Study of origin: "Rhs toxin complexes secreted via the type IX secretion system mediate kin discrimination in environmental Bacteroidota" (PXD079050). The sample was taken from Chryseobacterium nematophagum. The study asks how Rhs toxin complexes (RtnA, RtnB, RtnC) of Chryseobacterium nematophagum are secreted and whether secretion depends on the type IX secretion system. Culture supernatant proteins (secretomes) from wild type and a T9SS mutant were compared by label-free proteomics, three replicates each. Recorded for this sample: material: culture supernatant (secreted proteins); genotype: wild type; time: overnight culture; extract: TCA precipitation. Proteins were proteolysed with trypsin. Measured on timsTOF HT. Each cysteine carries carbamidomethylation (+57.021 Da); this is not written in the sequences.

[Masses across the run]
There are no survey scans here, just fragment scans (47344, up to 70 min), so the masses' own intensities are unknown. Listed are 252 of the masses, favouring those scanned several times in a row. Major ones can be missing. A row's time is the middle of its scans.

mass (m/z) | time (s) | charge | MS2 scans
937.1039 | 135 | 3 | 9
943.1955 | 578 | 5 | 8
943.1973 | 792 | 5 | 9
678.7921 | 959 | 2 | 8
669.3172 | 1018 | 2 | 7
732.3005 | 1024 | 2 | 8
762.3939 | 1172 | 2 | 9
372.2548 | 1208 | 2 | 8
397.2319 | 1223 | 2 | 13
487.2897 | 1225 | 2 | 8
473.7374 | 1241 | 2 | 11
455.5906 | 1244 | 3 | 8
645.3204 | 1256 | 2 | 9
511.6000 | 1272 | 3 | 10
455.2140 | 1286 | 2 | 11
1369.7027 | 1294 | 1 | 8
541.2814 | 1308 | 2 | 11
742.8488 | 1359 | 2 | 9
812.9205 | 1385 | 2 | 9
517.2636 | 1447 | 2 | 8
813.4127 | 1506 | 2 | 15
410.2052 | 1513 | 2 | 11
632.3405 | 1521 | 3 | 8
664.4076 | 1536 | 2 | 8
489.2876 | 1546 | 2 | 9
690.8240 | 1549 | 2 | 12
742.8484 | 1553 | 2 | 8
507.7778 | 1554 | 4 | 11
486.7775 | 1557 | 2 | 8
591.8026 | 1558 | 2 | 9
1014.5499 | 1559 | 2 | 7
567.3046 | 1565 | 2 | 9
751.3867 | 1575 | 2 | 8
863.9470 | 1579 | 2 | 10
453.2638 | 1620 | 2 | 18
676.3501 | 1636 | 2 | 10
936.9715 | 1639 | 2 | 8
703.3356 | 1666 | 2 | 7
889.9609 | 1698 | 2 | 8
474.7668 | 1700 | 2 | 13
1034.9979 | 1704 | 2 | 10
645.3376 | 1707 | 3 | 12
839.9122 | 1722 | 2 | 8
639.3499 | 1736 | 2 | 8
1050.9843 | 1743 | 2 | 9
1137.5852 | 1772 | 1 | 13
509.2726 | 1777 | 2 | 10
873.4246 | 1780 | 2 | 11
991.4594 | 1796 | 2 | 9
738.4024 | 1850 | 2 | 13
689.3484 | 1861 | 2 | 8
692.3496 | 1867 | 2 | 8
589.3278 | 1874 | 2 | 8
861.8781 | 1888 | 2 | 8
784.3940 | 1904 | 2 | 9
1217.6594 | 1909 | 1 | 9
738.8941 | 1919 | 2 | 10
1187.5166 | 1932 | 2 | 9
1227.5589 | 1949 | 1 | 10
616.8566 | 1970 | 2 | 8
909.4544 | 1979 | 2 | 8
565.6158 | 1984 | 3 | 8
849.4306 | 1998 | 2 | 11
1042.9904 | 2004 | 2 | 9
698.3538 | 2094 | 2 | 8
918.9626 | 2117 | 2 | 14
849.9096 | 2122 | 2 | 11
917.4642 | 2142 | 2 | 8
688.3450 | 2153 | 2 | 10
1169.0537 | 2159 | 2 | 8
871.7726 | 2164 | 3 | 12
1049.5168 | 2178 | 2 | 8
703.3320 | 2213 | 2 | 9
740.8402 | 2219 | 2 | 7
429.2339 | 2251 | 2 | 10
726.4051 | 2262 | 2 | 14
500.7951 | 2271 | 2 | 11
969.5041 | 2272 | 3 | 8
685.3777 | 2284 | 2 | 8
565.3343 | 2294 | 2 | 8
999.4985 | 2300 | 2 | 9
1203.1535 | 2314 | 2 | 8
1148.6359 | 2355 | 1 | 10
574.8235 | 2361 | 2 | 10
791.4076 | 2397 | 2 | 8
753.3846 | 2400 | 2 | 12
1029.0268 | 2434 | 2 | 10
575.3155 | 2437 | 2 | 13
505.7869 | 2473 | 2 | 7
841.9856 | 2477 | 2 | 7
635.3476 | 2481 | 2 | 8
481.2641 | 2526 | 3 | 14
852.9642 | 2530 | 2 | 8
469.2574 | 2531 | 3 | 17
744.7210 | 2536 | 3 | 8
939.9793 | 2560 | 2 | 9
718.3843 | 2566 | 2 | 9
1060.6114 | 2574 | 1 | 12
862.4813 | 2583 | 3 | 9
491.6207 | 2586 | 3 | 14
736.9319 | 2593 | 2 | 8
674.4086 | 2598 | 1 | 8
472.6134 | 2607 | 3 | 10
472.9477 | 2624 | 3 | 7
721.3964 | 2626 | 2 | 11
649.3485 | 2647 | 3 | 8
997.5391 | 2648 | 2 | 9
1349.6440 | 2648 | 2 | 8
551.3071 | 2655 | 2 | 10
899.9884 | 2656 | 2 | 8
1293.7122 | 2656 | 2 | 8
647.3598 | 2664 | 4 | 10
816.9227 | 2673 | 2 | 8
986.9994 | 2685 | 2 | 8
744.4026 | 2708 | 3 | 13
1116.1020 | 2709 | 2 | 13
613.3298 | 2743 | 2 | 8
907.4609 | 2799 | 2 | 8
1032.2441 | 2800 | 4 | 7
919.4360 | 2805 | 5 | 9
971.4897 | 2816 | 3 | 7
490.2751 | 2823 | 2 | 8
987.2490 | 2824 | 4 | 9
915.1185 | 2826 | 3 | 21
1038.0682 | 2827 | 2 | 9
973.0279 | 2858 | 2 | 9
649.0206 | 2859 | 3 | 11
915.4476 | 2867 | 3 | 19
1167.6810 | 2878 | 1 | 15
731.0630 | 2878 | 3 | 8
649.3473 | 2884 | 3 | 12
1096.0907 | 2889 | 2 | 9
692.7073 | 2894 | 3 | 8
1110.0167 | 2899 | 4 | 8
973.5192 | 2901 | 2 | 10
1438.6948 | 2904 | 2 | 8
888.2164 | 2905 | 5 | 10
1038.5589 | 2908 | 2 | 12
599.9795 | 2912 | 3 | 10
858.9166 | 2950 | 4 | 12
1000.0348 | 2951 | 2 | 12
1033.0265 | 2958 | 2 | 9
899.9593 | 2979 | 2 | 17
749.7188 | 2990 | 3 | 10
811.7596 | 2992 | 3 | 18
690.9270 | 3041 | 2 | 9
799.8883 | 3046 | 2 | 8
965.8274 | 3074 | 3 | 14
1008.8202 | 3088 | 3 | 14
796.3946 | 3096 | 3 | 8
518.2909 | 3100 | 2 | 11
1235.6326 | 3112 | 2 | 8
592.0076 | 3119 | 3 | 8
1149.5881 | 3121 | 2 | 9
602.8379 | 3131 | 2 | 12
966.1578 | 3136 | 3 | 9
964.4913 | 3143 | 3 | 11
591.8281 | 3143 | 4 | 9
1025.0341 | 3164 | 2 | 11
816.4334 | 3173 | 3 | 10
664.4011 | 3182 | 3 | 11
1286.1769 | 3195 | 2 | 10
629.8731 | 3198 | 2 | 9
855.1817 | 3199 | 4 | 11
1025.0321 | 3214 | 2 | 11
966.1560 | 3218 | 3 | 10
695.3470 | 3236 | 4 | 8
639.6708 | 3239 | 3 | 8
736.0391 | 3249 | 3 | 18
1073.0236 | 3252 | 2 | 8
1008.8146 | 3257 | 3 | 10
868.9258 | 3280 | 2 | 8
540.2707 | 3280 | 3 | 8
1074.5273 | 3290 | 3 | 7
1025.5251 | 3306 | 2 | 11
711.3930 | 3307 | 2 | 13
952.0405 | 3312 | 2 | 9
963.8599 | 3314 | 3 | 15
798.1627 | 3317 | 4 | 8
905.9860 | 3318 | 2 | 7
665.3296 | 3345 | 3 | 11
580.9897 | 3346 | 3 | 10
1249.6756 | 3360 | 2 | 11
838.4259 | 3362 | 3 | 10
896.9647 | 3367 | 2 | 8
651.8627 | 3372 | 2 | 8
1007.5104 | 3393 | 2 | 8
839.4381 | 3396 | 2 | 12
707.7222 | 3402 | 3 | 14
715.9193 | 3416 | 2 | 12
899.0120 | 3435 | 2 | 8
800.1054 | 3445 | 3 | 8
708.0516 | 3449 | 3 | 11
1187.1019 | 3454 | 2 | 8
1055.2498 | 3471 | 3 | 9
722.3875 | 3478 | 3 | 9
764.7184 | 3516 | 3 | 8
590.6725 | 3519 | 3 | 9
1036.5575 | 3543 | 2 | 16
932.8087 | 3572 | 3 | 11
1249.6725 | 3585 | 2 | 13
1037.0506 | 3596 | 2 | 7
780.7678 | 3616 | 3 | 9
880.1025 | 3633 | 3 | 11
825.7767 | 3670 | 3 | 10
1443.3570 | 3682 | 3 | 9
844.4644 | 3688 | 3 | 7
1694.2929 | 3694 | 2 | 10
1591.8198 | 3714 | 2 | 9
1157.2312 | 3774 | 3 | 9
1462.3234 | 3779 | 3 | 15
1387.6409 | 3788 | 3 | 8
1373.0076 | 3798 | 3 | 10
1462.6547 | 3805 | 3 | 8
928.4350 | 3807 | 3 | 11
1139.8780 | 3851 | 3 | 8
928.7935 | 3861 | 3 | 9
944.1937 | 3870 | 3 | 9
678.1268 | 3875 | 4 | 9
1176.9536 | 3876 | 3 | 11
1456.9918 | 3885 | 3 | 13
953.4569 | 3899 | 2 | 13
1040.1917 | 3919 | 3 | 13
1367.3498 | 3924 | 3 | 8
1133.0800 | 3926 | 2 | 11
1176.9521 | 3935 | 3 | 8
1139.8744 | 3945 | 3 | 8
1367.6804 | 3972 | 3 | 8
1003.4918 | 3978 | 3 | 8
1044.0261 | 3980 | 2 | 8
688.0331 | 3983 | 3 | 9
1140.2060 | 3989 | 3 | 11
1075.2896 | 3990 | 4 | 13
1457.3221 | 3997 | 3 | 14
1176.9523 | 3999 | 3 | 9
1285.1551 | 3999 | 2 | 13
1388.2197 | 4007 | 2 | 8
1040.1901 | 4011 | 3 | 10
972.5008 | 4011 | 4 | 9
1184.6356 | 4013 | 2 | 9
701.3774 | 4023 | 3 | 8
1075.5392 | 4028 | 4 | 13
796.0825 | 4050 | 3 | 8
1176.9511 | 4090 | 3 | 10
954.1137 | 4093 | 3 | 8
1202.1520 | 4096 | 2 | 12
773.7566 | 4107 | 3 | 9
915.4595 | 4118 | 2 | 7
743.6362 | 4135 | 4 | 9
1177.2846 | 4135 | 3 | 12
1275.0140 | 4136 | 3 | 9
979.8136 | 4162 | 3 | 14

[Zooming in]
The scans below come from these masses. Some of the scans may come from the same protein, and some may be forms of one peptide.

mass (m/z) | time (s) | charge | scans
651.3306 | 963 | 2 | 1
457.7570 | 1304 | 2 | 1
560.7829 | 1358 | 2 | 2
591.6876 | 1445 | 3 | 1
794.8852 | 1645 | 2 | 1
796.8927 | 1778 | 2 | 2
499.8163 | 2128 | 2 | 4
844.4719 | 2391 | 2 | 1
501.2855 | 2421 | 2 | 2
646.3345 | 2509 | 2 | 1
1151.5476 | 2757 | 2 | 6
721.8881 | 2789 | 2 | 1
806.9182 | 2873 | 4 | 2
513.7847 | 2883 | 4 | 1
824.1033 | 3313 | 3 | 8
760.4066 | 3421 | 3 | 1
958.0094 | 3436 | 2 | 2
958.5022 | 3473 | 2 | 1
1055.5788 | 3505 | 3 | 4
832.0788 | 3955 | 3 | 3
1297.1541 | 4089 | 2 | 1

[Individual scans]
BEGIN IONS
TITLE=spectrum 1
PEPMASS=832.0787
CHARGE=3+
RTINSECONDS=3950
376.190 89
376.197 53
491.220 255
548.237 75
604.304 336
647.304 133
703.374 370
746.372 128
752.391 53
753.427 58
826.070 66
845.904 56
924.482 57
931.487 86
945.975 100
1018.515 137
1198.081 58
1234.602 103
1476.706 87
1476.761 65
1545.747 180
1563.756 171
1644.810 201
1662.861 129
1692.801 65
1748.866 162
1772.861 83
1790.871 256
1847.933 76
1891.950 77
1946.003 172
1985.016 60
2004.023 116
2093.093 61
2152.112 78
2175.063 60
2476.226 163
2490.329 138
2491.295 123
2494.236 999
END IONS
Possible identities: no reliable match
Part of the spectrum fits: VGDEFVVSSAKNIESVEVIDGSGR/3 at m/z 831.75, with y4 376.197, y5 491.220, b5 548.237, y6 604.304, b6 647.304, y7 703.374, b7 746.372, y9 931.487, y10 1018.515, b17 1790.871, y20 2093.093

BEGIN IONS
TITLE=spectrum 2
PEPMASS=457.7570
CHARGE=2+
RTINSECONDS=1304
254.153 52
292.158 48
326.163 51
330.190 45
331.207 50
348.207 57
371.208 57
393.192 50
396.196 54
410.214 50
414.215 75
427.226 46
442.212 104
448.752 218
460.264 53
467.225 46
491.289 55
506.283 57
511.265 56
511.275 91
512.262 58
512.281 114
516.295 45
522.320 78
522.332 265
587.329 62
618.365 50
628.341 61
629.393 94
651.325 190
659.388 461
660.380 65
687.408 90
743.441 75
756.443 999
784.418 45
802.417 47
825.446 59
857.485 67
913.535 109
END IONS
Possible identities: {"GTPHLYVK": "95%"}
From: DUF3108 domain-containing protein (D1631_15290, A0A3M7TJB9)
Explained peaks:
b6-H2O++	326.163
int(PHL)	348.207
b4	393.192
int(HLY)	414.215
precursor-H2O++	448.752
int(PHLY)	511.265
y4	522.332
b6-H2O	651.325
y5	659.388
y6	756.443
y7	857.485

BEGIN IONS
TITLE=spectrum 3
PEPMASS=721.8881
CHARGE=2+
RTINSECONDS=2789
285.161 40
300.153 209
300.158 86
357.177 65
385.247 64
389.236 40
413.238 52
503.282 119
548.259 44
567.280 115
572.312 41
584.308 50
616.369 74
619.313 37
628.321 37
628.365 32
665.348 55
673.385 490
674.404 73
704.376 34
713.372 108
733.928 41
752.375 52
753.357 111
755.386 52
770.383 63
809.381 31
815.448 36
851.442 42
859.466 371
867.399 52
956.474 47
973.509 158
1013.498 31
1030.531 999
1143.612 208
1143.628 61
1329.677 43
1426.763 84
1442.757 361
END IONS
Possible identities: {"LGEIGNWGLNIEK": "99%"}
From: Ferredoxin--NADP reductase (D1632_15235, A0A3M7LAA7)
Explained peaks:
b3	300.153
int(NIE)	357.177
a4	385.247
y3	389.236
b4	413.238
y4	503.282
b6-NH3	567.280
y10++	572.312
b6	584.308
y5	616.369
y11-NH3++	628.321
y12++	665.348
y6	673.385
precursor-NH3++	713.372
b7-H2O	752.375
b7-NH3	753.357
b7	770.383
b8-H2O	809.381
y7	859.466
y8-NH3	956.474
y8	973.509
y9-NH3	1013.498
y9	1030.531
y10	1143.612
y12	1329.677
precursor	1442.757

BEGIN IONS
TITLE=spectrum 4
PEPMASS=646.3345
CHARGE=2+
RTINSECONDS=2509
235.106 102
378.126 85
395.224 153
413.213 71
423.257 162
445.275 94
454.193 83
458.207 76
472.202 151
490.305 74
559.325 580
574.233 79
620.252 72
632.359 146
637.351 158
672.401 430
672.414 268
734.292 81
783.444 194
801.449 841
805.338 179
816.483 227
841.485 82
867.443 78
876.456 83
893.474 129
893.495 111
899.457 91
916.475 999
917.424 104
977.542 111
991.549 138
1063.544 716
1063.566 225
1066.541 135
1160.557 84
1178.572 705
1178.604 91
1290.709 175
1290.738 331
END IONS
Possible identities: {"IDFDELNANIK": "99%"}
From: DUF6759 domain-containing protein (D1632_17920, A0A3M7L626)
Explained peaks:
int(LNAN)	413.213
y4	445.275
int(DELN)	472.202
y5	559.325
b5	620.252
y6	672.401
y7-H2O	783.444
y7	801.449
y8-NH3	899.457
y8	916.475
y9	1063.544
y10-H2O	1160.557
y10	1178.572

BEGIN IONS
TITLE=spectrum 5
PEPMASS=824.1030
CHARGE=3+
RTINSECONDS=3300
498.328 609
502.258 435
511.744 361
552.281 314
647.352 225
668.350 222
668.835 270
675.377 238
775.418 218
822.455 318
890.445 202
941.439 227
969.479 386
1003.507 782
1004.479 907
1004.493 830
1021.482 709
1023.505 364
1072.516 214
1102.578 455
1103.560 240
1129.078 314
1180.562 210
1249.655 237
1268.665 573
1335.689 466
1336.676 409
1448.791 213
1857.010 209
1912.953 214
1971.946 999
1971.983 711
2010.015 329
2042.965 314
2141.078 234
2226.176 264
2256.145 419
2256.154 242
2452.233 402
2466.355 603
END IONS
Possible identities: {"TLIVAPQTAGCVGVVPMQCLQVK at M+1": "90%"}
From: DUF4377 domain-containing protein (D1632_09285, A0A3M7LDV6)
Explained peaks:
b5	498.328
y8++	502.258
y5	647.352
y6	775.418
y8	1003.507
y9	1102.578
b13	1268.665
b15-H2O	1448.791
y18	1971.983

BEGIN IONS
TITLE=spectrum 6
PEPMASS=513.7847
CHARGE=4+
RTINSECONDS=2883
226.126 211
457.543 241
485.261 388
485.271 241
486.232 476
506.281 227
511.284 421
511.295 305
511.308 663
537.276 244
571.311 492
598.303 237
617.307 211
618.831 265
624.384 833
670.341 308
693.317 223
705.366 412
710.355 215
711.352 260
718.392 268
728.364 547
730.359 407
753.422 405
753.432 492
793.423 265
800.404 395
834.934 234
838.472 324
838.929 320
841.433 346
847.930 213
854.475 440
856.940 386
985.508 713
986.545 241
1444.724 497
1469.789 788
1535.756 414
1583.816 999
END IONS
Possible identities: {"IILENGGKELMTEIKNHL": "90%"}
From: Porphobilinogen deaminase (hemC, A0A3M7LFG6)
Explained peaks:
int(EIKN)	485.271
y4	511.295
y5	624.384
y6	753.422
y15-H2O++	847.930
y7	854.475
y15++	856.940
y8	985.508
y13	1469.789
y14	1583.816

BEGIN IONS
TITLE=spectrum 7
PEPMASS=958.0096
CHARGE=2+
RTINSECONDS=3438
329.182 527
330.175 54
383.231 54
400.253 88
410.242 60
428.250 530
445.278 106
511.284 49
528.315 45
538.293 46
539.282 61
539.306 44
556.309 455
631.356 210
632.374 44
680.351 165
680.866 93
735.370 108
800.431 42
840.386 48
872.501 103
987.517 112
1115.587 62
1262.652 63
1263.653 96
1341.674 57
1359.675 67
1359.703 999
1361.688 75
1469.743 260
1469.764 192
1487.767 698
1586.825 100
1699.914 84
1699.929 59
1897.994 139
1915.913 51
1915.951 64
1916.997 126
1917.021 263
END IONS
Possible identities: {"TNLVQPFQDQIWNAIK": "99%"}
From: OmpH family outer membrane protein (D1631_04800, A0A3M7TJK4)
Explained peaks:
b3	329.182
a4	400.253
b4-H2O	410.242
b4	428.250
y4	445.278
a5	528.315
b5-H2O	538.293
b5-NH3	539.282
b5	556.309
y5	631.356
y11++	680.351
b7	800.431
y7	872.501
y8	987.517
y9	1115.587
y10	1262.652
y10 isotope	1263.653
y11	1359.703
y12-H2O	1469.743
y12	1487.767
y13	1586.825
y14	1699.914

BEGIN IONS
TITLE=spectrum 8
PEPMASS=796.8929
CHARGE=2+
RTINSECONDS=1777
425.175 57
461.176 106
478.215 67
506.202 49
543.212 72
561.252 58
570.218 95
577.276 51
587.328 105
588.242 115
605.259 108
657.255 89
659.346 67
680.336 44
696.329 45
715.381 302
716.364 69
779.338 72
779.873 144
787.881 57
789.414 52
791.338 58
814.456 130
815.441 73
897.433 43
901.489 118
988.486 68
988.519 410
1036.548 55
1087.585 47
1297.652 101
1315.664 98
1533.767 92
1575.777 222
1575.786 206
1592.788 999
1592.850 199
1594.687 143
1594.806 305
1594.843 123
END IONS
Possible identities: {"YNGGNVSSVQNALNR": "99%"}
From: Imidazole glycerol phosphate synthase subunit HisH (hisH, A0A3M7LBF8)
Explained peaks:
b5	506.202
y5	587.328
b6-NH3	588.242
y6	715.381
b8	779.338
precursor-H2O++	787.881
y7	814.456
y8	901.489
y9	988.519
y10	1087.585
y13-H2O	1297.652
y13	1315.664
precursor	1592.788

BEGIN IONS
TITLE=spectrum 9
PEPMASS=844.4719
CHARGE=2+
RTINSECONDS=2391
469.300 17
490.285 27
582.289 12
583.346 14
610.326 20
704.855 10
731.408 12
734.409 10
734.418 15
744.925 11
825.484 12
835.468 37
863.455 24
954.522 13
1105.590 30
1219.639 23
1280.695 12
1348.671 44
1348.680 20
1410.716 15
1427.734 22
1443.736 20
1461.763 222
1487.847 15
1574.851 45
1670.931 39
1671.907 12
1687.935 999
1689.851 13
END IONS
Relative to scan 6, the neutral mass is about 364.18 Da lighter. Moved by the same mass: that scan's y7 to 490.285 (y4 here), y13 to 1105.590 (y10 here), y14 to 1219.639 (y11 here).
Possible identities: {"IILENGGKELMTEIK": "99%"}
From: Porphobilinogen deaminase (hemC, A0A3M7LFG6)
Explained peaks:
b4	469.300
y4	490.285
b5	583.346
y11++	610.326
y6	734.409
b8	825.484
precursor-H2O++	835.468
y7	863.455
b9	954.522
y10	1105.590
y11	1219.639
y12	1348.680
b13-H2O	1410.716
y13-H2O	1443.736
y13	1461.763
y14	1574.851
precursor	1687.935

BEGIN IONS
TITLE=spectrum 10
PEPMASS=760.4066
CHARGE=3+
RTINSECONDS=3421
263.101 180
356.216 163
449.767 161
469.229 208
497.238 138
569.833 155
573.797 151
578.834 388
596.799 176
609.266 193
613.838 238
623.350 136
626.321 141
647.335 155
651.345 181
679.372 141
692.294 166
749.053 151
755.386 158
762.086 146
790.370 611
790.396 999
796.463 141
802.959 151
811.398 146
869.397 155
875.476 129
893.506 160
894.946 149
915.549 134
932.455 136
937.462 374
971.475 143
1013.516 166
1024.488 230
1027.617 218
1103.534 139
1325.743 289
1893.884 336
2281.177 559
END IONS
Possible identities: {"LVSLKPEFIEVSFPFQENR": "90%"}
From: T9SS C-terminal target domain-containing protein (D1632_11550, A0A3M7L7T7)
Explained peaks:
y7++	469.229
b10-H2O++	569.833
b10++	578.834
y6	790.396
y7	937.462
y8	1024.488
b9	1027.617
b12-NH3	1325.743

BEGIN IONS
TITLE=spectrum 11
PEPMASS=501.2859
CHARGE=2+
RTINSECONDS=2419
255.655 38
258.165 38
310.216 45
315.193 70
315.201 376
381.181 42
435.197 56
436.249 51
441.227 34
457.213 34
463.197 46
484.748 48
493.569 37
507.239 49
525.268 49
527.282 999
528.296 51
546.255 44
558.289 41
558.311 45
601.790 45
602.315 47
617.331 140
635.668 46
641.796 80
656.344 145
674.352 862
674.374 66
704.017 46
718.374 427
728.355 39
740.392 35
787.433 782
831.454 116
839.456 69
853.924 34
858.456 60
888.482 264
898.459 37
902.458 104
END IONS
Possible identities: none found

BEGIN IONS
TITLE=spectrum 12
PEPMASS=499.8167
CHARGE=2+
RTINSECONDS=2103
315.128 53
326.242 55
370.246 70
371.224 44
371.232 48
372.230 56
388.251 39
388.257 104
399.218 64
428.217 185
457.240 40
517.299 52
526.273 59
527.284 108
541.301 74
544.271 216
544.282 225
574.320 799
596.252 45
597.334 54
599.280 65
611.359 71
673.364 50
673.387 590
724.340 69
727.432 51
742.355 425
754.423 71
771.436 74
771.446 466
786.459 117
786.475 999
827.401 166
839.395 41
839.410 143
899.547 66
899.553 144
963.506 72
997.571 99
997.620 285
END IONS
Possible identities: {"VLLVGEQLK": "99%"}
From: OmpH family outer membrane protein (D1631_04800, A0A3M7TJK4)
Explained peaks:
int(GEQ)	315.128
b3	326.242
y3-H2O	370.246
y3-NH3	371.232
y3	388.257
int(GEQL)	428.217
y4	517.299
y5	574.320
y6	673.387
y7	786.475
y8	899.553

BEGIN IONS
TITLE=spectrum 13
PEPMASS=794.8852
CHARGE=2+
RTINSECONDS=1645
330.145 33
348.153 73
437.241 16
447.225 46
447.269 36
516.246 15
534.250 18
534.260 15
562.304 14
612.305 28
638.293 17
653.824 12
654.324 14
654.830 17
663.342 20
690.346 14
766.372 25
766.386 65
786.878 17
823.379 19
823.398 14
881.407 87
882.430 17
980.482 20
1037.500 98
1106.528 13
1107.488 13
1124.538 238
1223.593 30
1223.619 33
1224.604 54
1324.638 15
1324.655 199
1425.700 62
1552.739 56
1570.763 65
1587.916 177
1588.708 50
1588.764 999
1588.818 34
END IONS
Possible identities: {"YTTVSGVDGFDGSRK": "99%"}
From: Ferredoxin--NADP reductase (D1632_15235, A0A3M7LAA7)
Explained peaks:
b3-H2O	348.153
b4-H2O	447.225
y4	447.269
b5-H2O	534.260
y5	562.304
y12++	612.305
y13-H2O++	653.824
y13-NH3++	654.324
y13-NH3++ isotope	654.830
b7-H2O	690.346
y7	766.386
b8	823.379
y8	881.407
y9	980.482
y10	1037.500
y11-H2O	1106.528
y11	1124.538
y12	1223.593
y13	1324.655
y14	1425.700
precursor	1588.764

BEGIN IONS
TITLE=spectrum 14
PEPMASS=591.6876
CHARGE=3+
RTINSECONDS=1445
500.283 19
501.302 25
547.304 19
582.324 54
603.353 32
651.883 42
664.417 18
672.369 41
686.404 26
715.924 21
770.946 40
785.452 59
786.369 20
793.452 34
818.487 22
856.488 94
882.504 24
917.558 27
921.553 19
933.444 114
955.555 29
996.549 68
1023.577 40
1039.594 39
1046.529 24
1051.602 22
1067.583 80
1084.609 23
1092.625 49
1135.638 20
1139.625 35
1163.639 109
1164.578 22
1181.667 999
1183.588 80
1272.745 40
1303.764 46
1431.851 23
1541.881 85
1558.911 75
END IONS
Possible identities: {"TIQKPIHVALGNPEKK": "99%"}
From: DUF6759 domain-containing protein (D1632_17920, A0A3M7L626)
Explained peaks:
y4	501.302
y11++	603.353
y12++	651.883
y6	672.369
y13++	715.924
y14-H2O++	770.946
y7	785.452
b7	818.487
y8	856.488
b8	917.558
y9	955.555
y10	1092.625
b12	1272.745
y14-NH3	1541.881
y14	1558.911

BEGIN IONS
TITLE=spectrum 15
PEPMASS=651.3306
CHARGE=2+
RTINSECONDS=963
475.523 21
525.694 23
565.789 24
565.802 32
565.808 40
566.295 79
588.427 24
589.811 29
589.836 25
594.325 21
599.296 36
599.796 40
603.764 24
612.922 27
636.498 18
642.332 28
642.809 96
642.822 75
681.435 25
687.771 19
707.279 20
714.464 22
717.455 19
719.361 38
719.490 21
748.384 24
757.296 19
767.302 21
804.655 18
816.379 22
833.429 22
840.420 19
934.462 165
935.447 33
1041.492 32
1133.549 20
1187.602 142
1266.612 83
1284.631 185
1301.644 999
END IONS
Possible identities: {"NGPVTNKEEASR": "90%"}
From: Alpha/beta hydrolase (D1632_11235, A0A3M7LBK7)
Explained peaks:
y10++	565.789
precursor-H2O++	642.332
precursor-NH3++	642.809
y6	719.361
y7-NH3	816.379
b8	840.420
y8	934.462
y11	1187.602
precursor	1301.644

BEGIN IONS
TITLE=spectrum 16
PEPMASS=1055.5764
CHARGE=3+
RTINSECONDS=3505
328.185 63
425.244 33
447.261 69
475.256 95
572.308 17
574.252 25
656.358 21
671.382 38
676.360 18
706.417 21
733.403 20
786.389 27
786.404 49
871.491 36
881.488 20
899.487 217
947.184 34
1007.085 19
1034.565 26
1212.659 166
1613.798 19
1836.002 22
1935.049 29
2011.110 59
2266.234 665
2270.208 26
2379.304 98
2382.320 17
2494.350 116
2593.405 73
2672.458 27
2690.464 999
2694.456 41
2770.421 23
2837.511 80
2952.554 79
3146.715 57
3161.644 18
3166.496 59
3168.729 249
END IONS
Possible identities: unassigned
Part of the spectrum fits: VLDFPVDLPTGPITSTVTVPSTAVENKPLR/3 at m/z 1055.25, with b3 328.185, b4 475.256, b5 572.308, b7 786.404, b8 899.487

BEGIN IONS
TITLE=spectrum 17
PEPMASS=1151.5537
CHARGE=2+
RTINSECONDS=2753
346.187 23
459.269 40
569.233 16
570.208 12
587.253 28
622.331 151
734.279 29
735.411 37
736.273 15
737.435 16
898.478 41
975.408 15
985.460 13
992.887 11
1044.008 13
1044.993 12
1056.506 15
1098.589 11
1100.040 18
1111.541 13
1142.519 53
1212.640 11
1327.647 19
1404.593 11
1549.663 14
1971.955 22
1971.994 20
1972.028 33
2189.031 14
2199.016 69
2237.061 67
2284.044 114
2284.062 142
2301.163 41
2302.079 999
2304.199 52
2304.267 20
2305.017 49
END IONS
Possible identities: unassigned

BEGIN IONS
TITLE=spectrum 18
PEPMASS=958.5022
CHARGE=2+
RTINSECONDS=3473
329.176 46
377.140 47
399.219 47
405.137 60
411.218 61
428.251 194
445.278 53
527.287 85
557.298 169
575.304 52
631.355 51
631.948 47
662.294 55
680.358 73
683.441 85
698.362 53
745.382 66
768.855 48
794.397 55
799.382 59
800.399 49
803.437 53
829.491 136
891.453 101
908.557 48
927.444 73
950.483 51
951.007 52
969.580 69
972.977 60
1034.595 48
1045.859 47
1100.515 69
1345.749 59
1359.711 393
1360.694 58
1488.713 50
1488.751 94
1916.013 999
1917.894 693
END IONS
Against scan 7, the neutral mass is about 0.99 Da heavier. Shared peaks include scan 7's b4, y4, y5, y11 and y11++. Shifted by that mass: that scan's b5 to 557.298, y12 to 1488.751.
Possible identities: {"TNLVQ(deam)PFQDQIWNAIK": "90%"}
From: OmpH family outer membrane protein (D1631_04800, A0A3M7TJK4)
Explained peaks:
b4-NH3	411.218
b4	428.251
y4	445.278
b5	557.298
y5	631.355
y11++	680.358
y11	1359.711
y12	1488.751

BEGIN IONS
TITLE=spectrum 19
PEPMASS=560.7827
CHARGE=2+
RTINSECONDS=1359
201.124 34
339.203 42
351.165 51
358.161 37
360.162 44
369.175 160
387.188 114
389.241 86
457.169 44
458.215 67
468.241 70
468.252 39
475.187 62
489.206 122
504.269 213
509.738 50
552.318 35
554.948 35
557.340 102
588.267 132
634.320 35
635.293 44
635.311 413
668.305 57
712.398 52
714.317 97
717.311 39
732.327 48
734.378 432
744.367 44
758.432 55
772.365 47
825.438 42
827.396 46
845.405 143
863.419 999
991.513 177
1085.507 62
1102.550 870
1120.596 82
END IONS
Possible identities: {"EKEVMDLEK": "99%"}
From: OmpH family outer membrane protein (D1631_04800, A0A3M7TJK4)
Explained peaks:
int(DLE)	358.161
int(EVM)	360.162
b3-H2O	369.175
b3	387.188
y3	389.241
b4-H2O	468.241
int(EVMD)	475.187
int(MDLE)	489.206
y4	504.269
y5	635.311
b6-H2O	714.317
b6	732.327
y6	734.378
b7-H2O	827.396
b7	845.405
y7	863.419
y8	991.513

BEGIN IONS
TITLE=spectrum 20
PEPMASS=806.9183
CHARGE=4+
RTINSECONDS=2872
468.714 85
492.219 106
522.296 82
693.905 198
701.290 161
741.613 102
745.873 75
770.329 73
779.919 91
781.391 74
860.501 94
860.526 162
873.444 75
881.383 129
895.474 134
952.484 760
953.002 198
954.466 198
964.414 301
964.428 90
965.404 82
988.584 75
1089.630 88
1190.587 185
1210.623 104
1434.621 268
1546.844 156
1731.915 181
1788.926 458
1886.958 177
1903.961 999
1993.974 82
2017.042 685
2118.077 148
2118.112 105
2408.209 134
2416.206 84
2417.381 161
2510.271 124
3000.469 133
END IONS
Possible identities: unknown
Part of the spectrum fits: LIPNNYTGAYTLNGGGACPSLTQPIKFEVK/4 at m/z 806.67, with y4 522.296, y7 860.526, b8 873.444, y8 988.584, y9 1089.630, y16 1731.915, y17 1788.926

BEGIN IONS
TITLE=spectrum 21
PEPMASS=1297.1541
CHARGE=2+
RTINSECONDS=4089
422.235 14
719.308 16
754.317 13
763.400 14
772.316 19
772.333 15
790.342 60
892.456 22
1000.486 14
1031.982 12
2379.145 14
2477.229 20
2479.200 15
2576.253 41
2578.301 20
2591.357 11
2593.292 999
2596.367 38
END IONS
Possible identities: {"TLEGGCTAPIGAFAEIIENQVQFK": "90%"}
From: Porphobilinogen deaminase (hemC, A0A3M7LFG6)
Explained peaks:
y3	422.235
b7	719.308
y6	763.400
b8-H2O	772.333
b8	790.342
y7	892.456
b10	1000.486
y22	2379.145
precursor	2593.292

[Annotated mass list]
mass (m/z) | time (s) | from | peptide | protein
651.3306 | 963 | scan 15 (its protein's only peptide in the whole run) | NGPVTNKEEASR | Alpha/beta hydrolase (A0A3M7LBK7) (rests on one peptide)
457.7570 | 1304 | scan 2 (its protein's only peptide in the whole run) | GTPHLYVK | DUF3108 domain-containing protein (A0A3M7TJB9) (rests on one peptide)
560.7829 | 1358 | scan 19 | EKEVMDLEK | OmpH family outer membrane protein (A0A3M7TJK4)
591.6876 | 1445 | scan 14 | TIQKPIHVALGNPEKK | DUF6759 domain-containing protein (A0A3M7L626)
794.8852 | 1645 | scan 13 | YTTVSGVDGFDGSRK | Ferredoxin--NADP reductase (A0A3M7LAA7)
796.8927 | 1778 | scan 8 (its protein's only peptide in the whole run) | YNGGNVSSVQNALNR | hisH (rests on one peptide)
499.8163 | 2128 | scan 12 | VLLVGEQLK | OmpH family outer membrane protein (A0A3M7TJK4)
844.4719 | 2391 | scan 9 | IILENGGKELMTEIK | hemC
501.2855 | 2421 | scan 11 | not assigned | -
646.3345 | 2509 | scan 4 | IDFDELNANIK | DUF6759 domain-containing protein (A0A3M7L626)
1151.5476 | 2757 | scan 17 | not assigned | -
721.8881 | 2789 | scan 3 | LGEIGNWGLNIEK | Ferredoxin--NADP reductase (A0A3M7LAA7)
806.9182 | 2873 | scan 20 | not assigned | -
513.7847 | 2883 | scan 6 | IILENGGKELMTEIKNHL | hemC
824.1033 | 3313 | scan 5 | TLIVAPQTAGCVGVVPMQCLQVK at M+1 | DUF4377 domain-containing protein (A0A3M7LDV6)
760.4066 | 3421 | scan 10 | LVSLKPEFIEVSFPFQENR | T9SS C-terminal target domain-containing protein (A0A3M7L7T7)
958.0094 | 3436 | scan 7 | TNLVQPFQDQIWNAIK | OmpH family outer membrane protein (A0A3M7TJK4)
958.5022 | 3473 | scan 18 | TNLVQ(deam)PFQDQIWNAIK | OmpH family outer membrane protein (A0A3M7TJK4)
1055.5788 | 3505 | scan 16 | not assigned | -
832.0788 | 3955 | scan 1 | not assigned | -
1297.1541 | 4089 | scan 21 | TLEGGCTAPIGAFAEIIENQVQFK | hemC

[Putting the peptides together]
- Scans 3 and 13: 2 peptides of Ferredoxin--NADP reductase (D1632_15235, A0A3M7LAA7). These scans cover residues 252-264 and 326-340 of its 351 residues.
- Scans 4 and 14: 2 peptides of DUF6759 domain-containing protein (D1632_17920, A0A3M7L626). These scans cover residues 94-104 and 244-259 of its 259 residues.
- Scans 6, 9 and 21: 3 peptides of Porphobilinogen deaminase (hemC, A0A3M7LFG6). These scans cover residues 229-252 and 285-302 of its 302 residues.
- Scans 7, 12, 18 and 19: 3 peptides of OmpH family outer membrane protein (D1631_04800, A0A3M7TJK4). These scans cover residues 76-84, 87-95 and 116-131 of its 184 residues.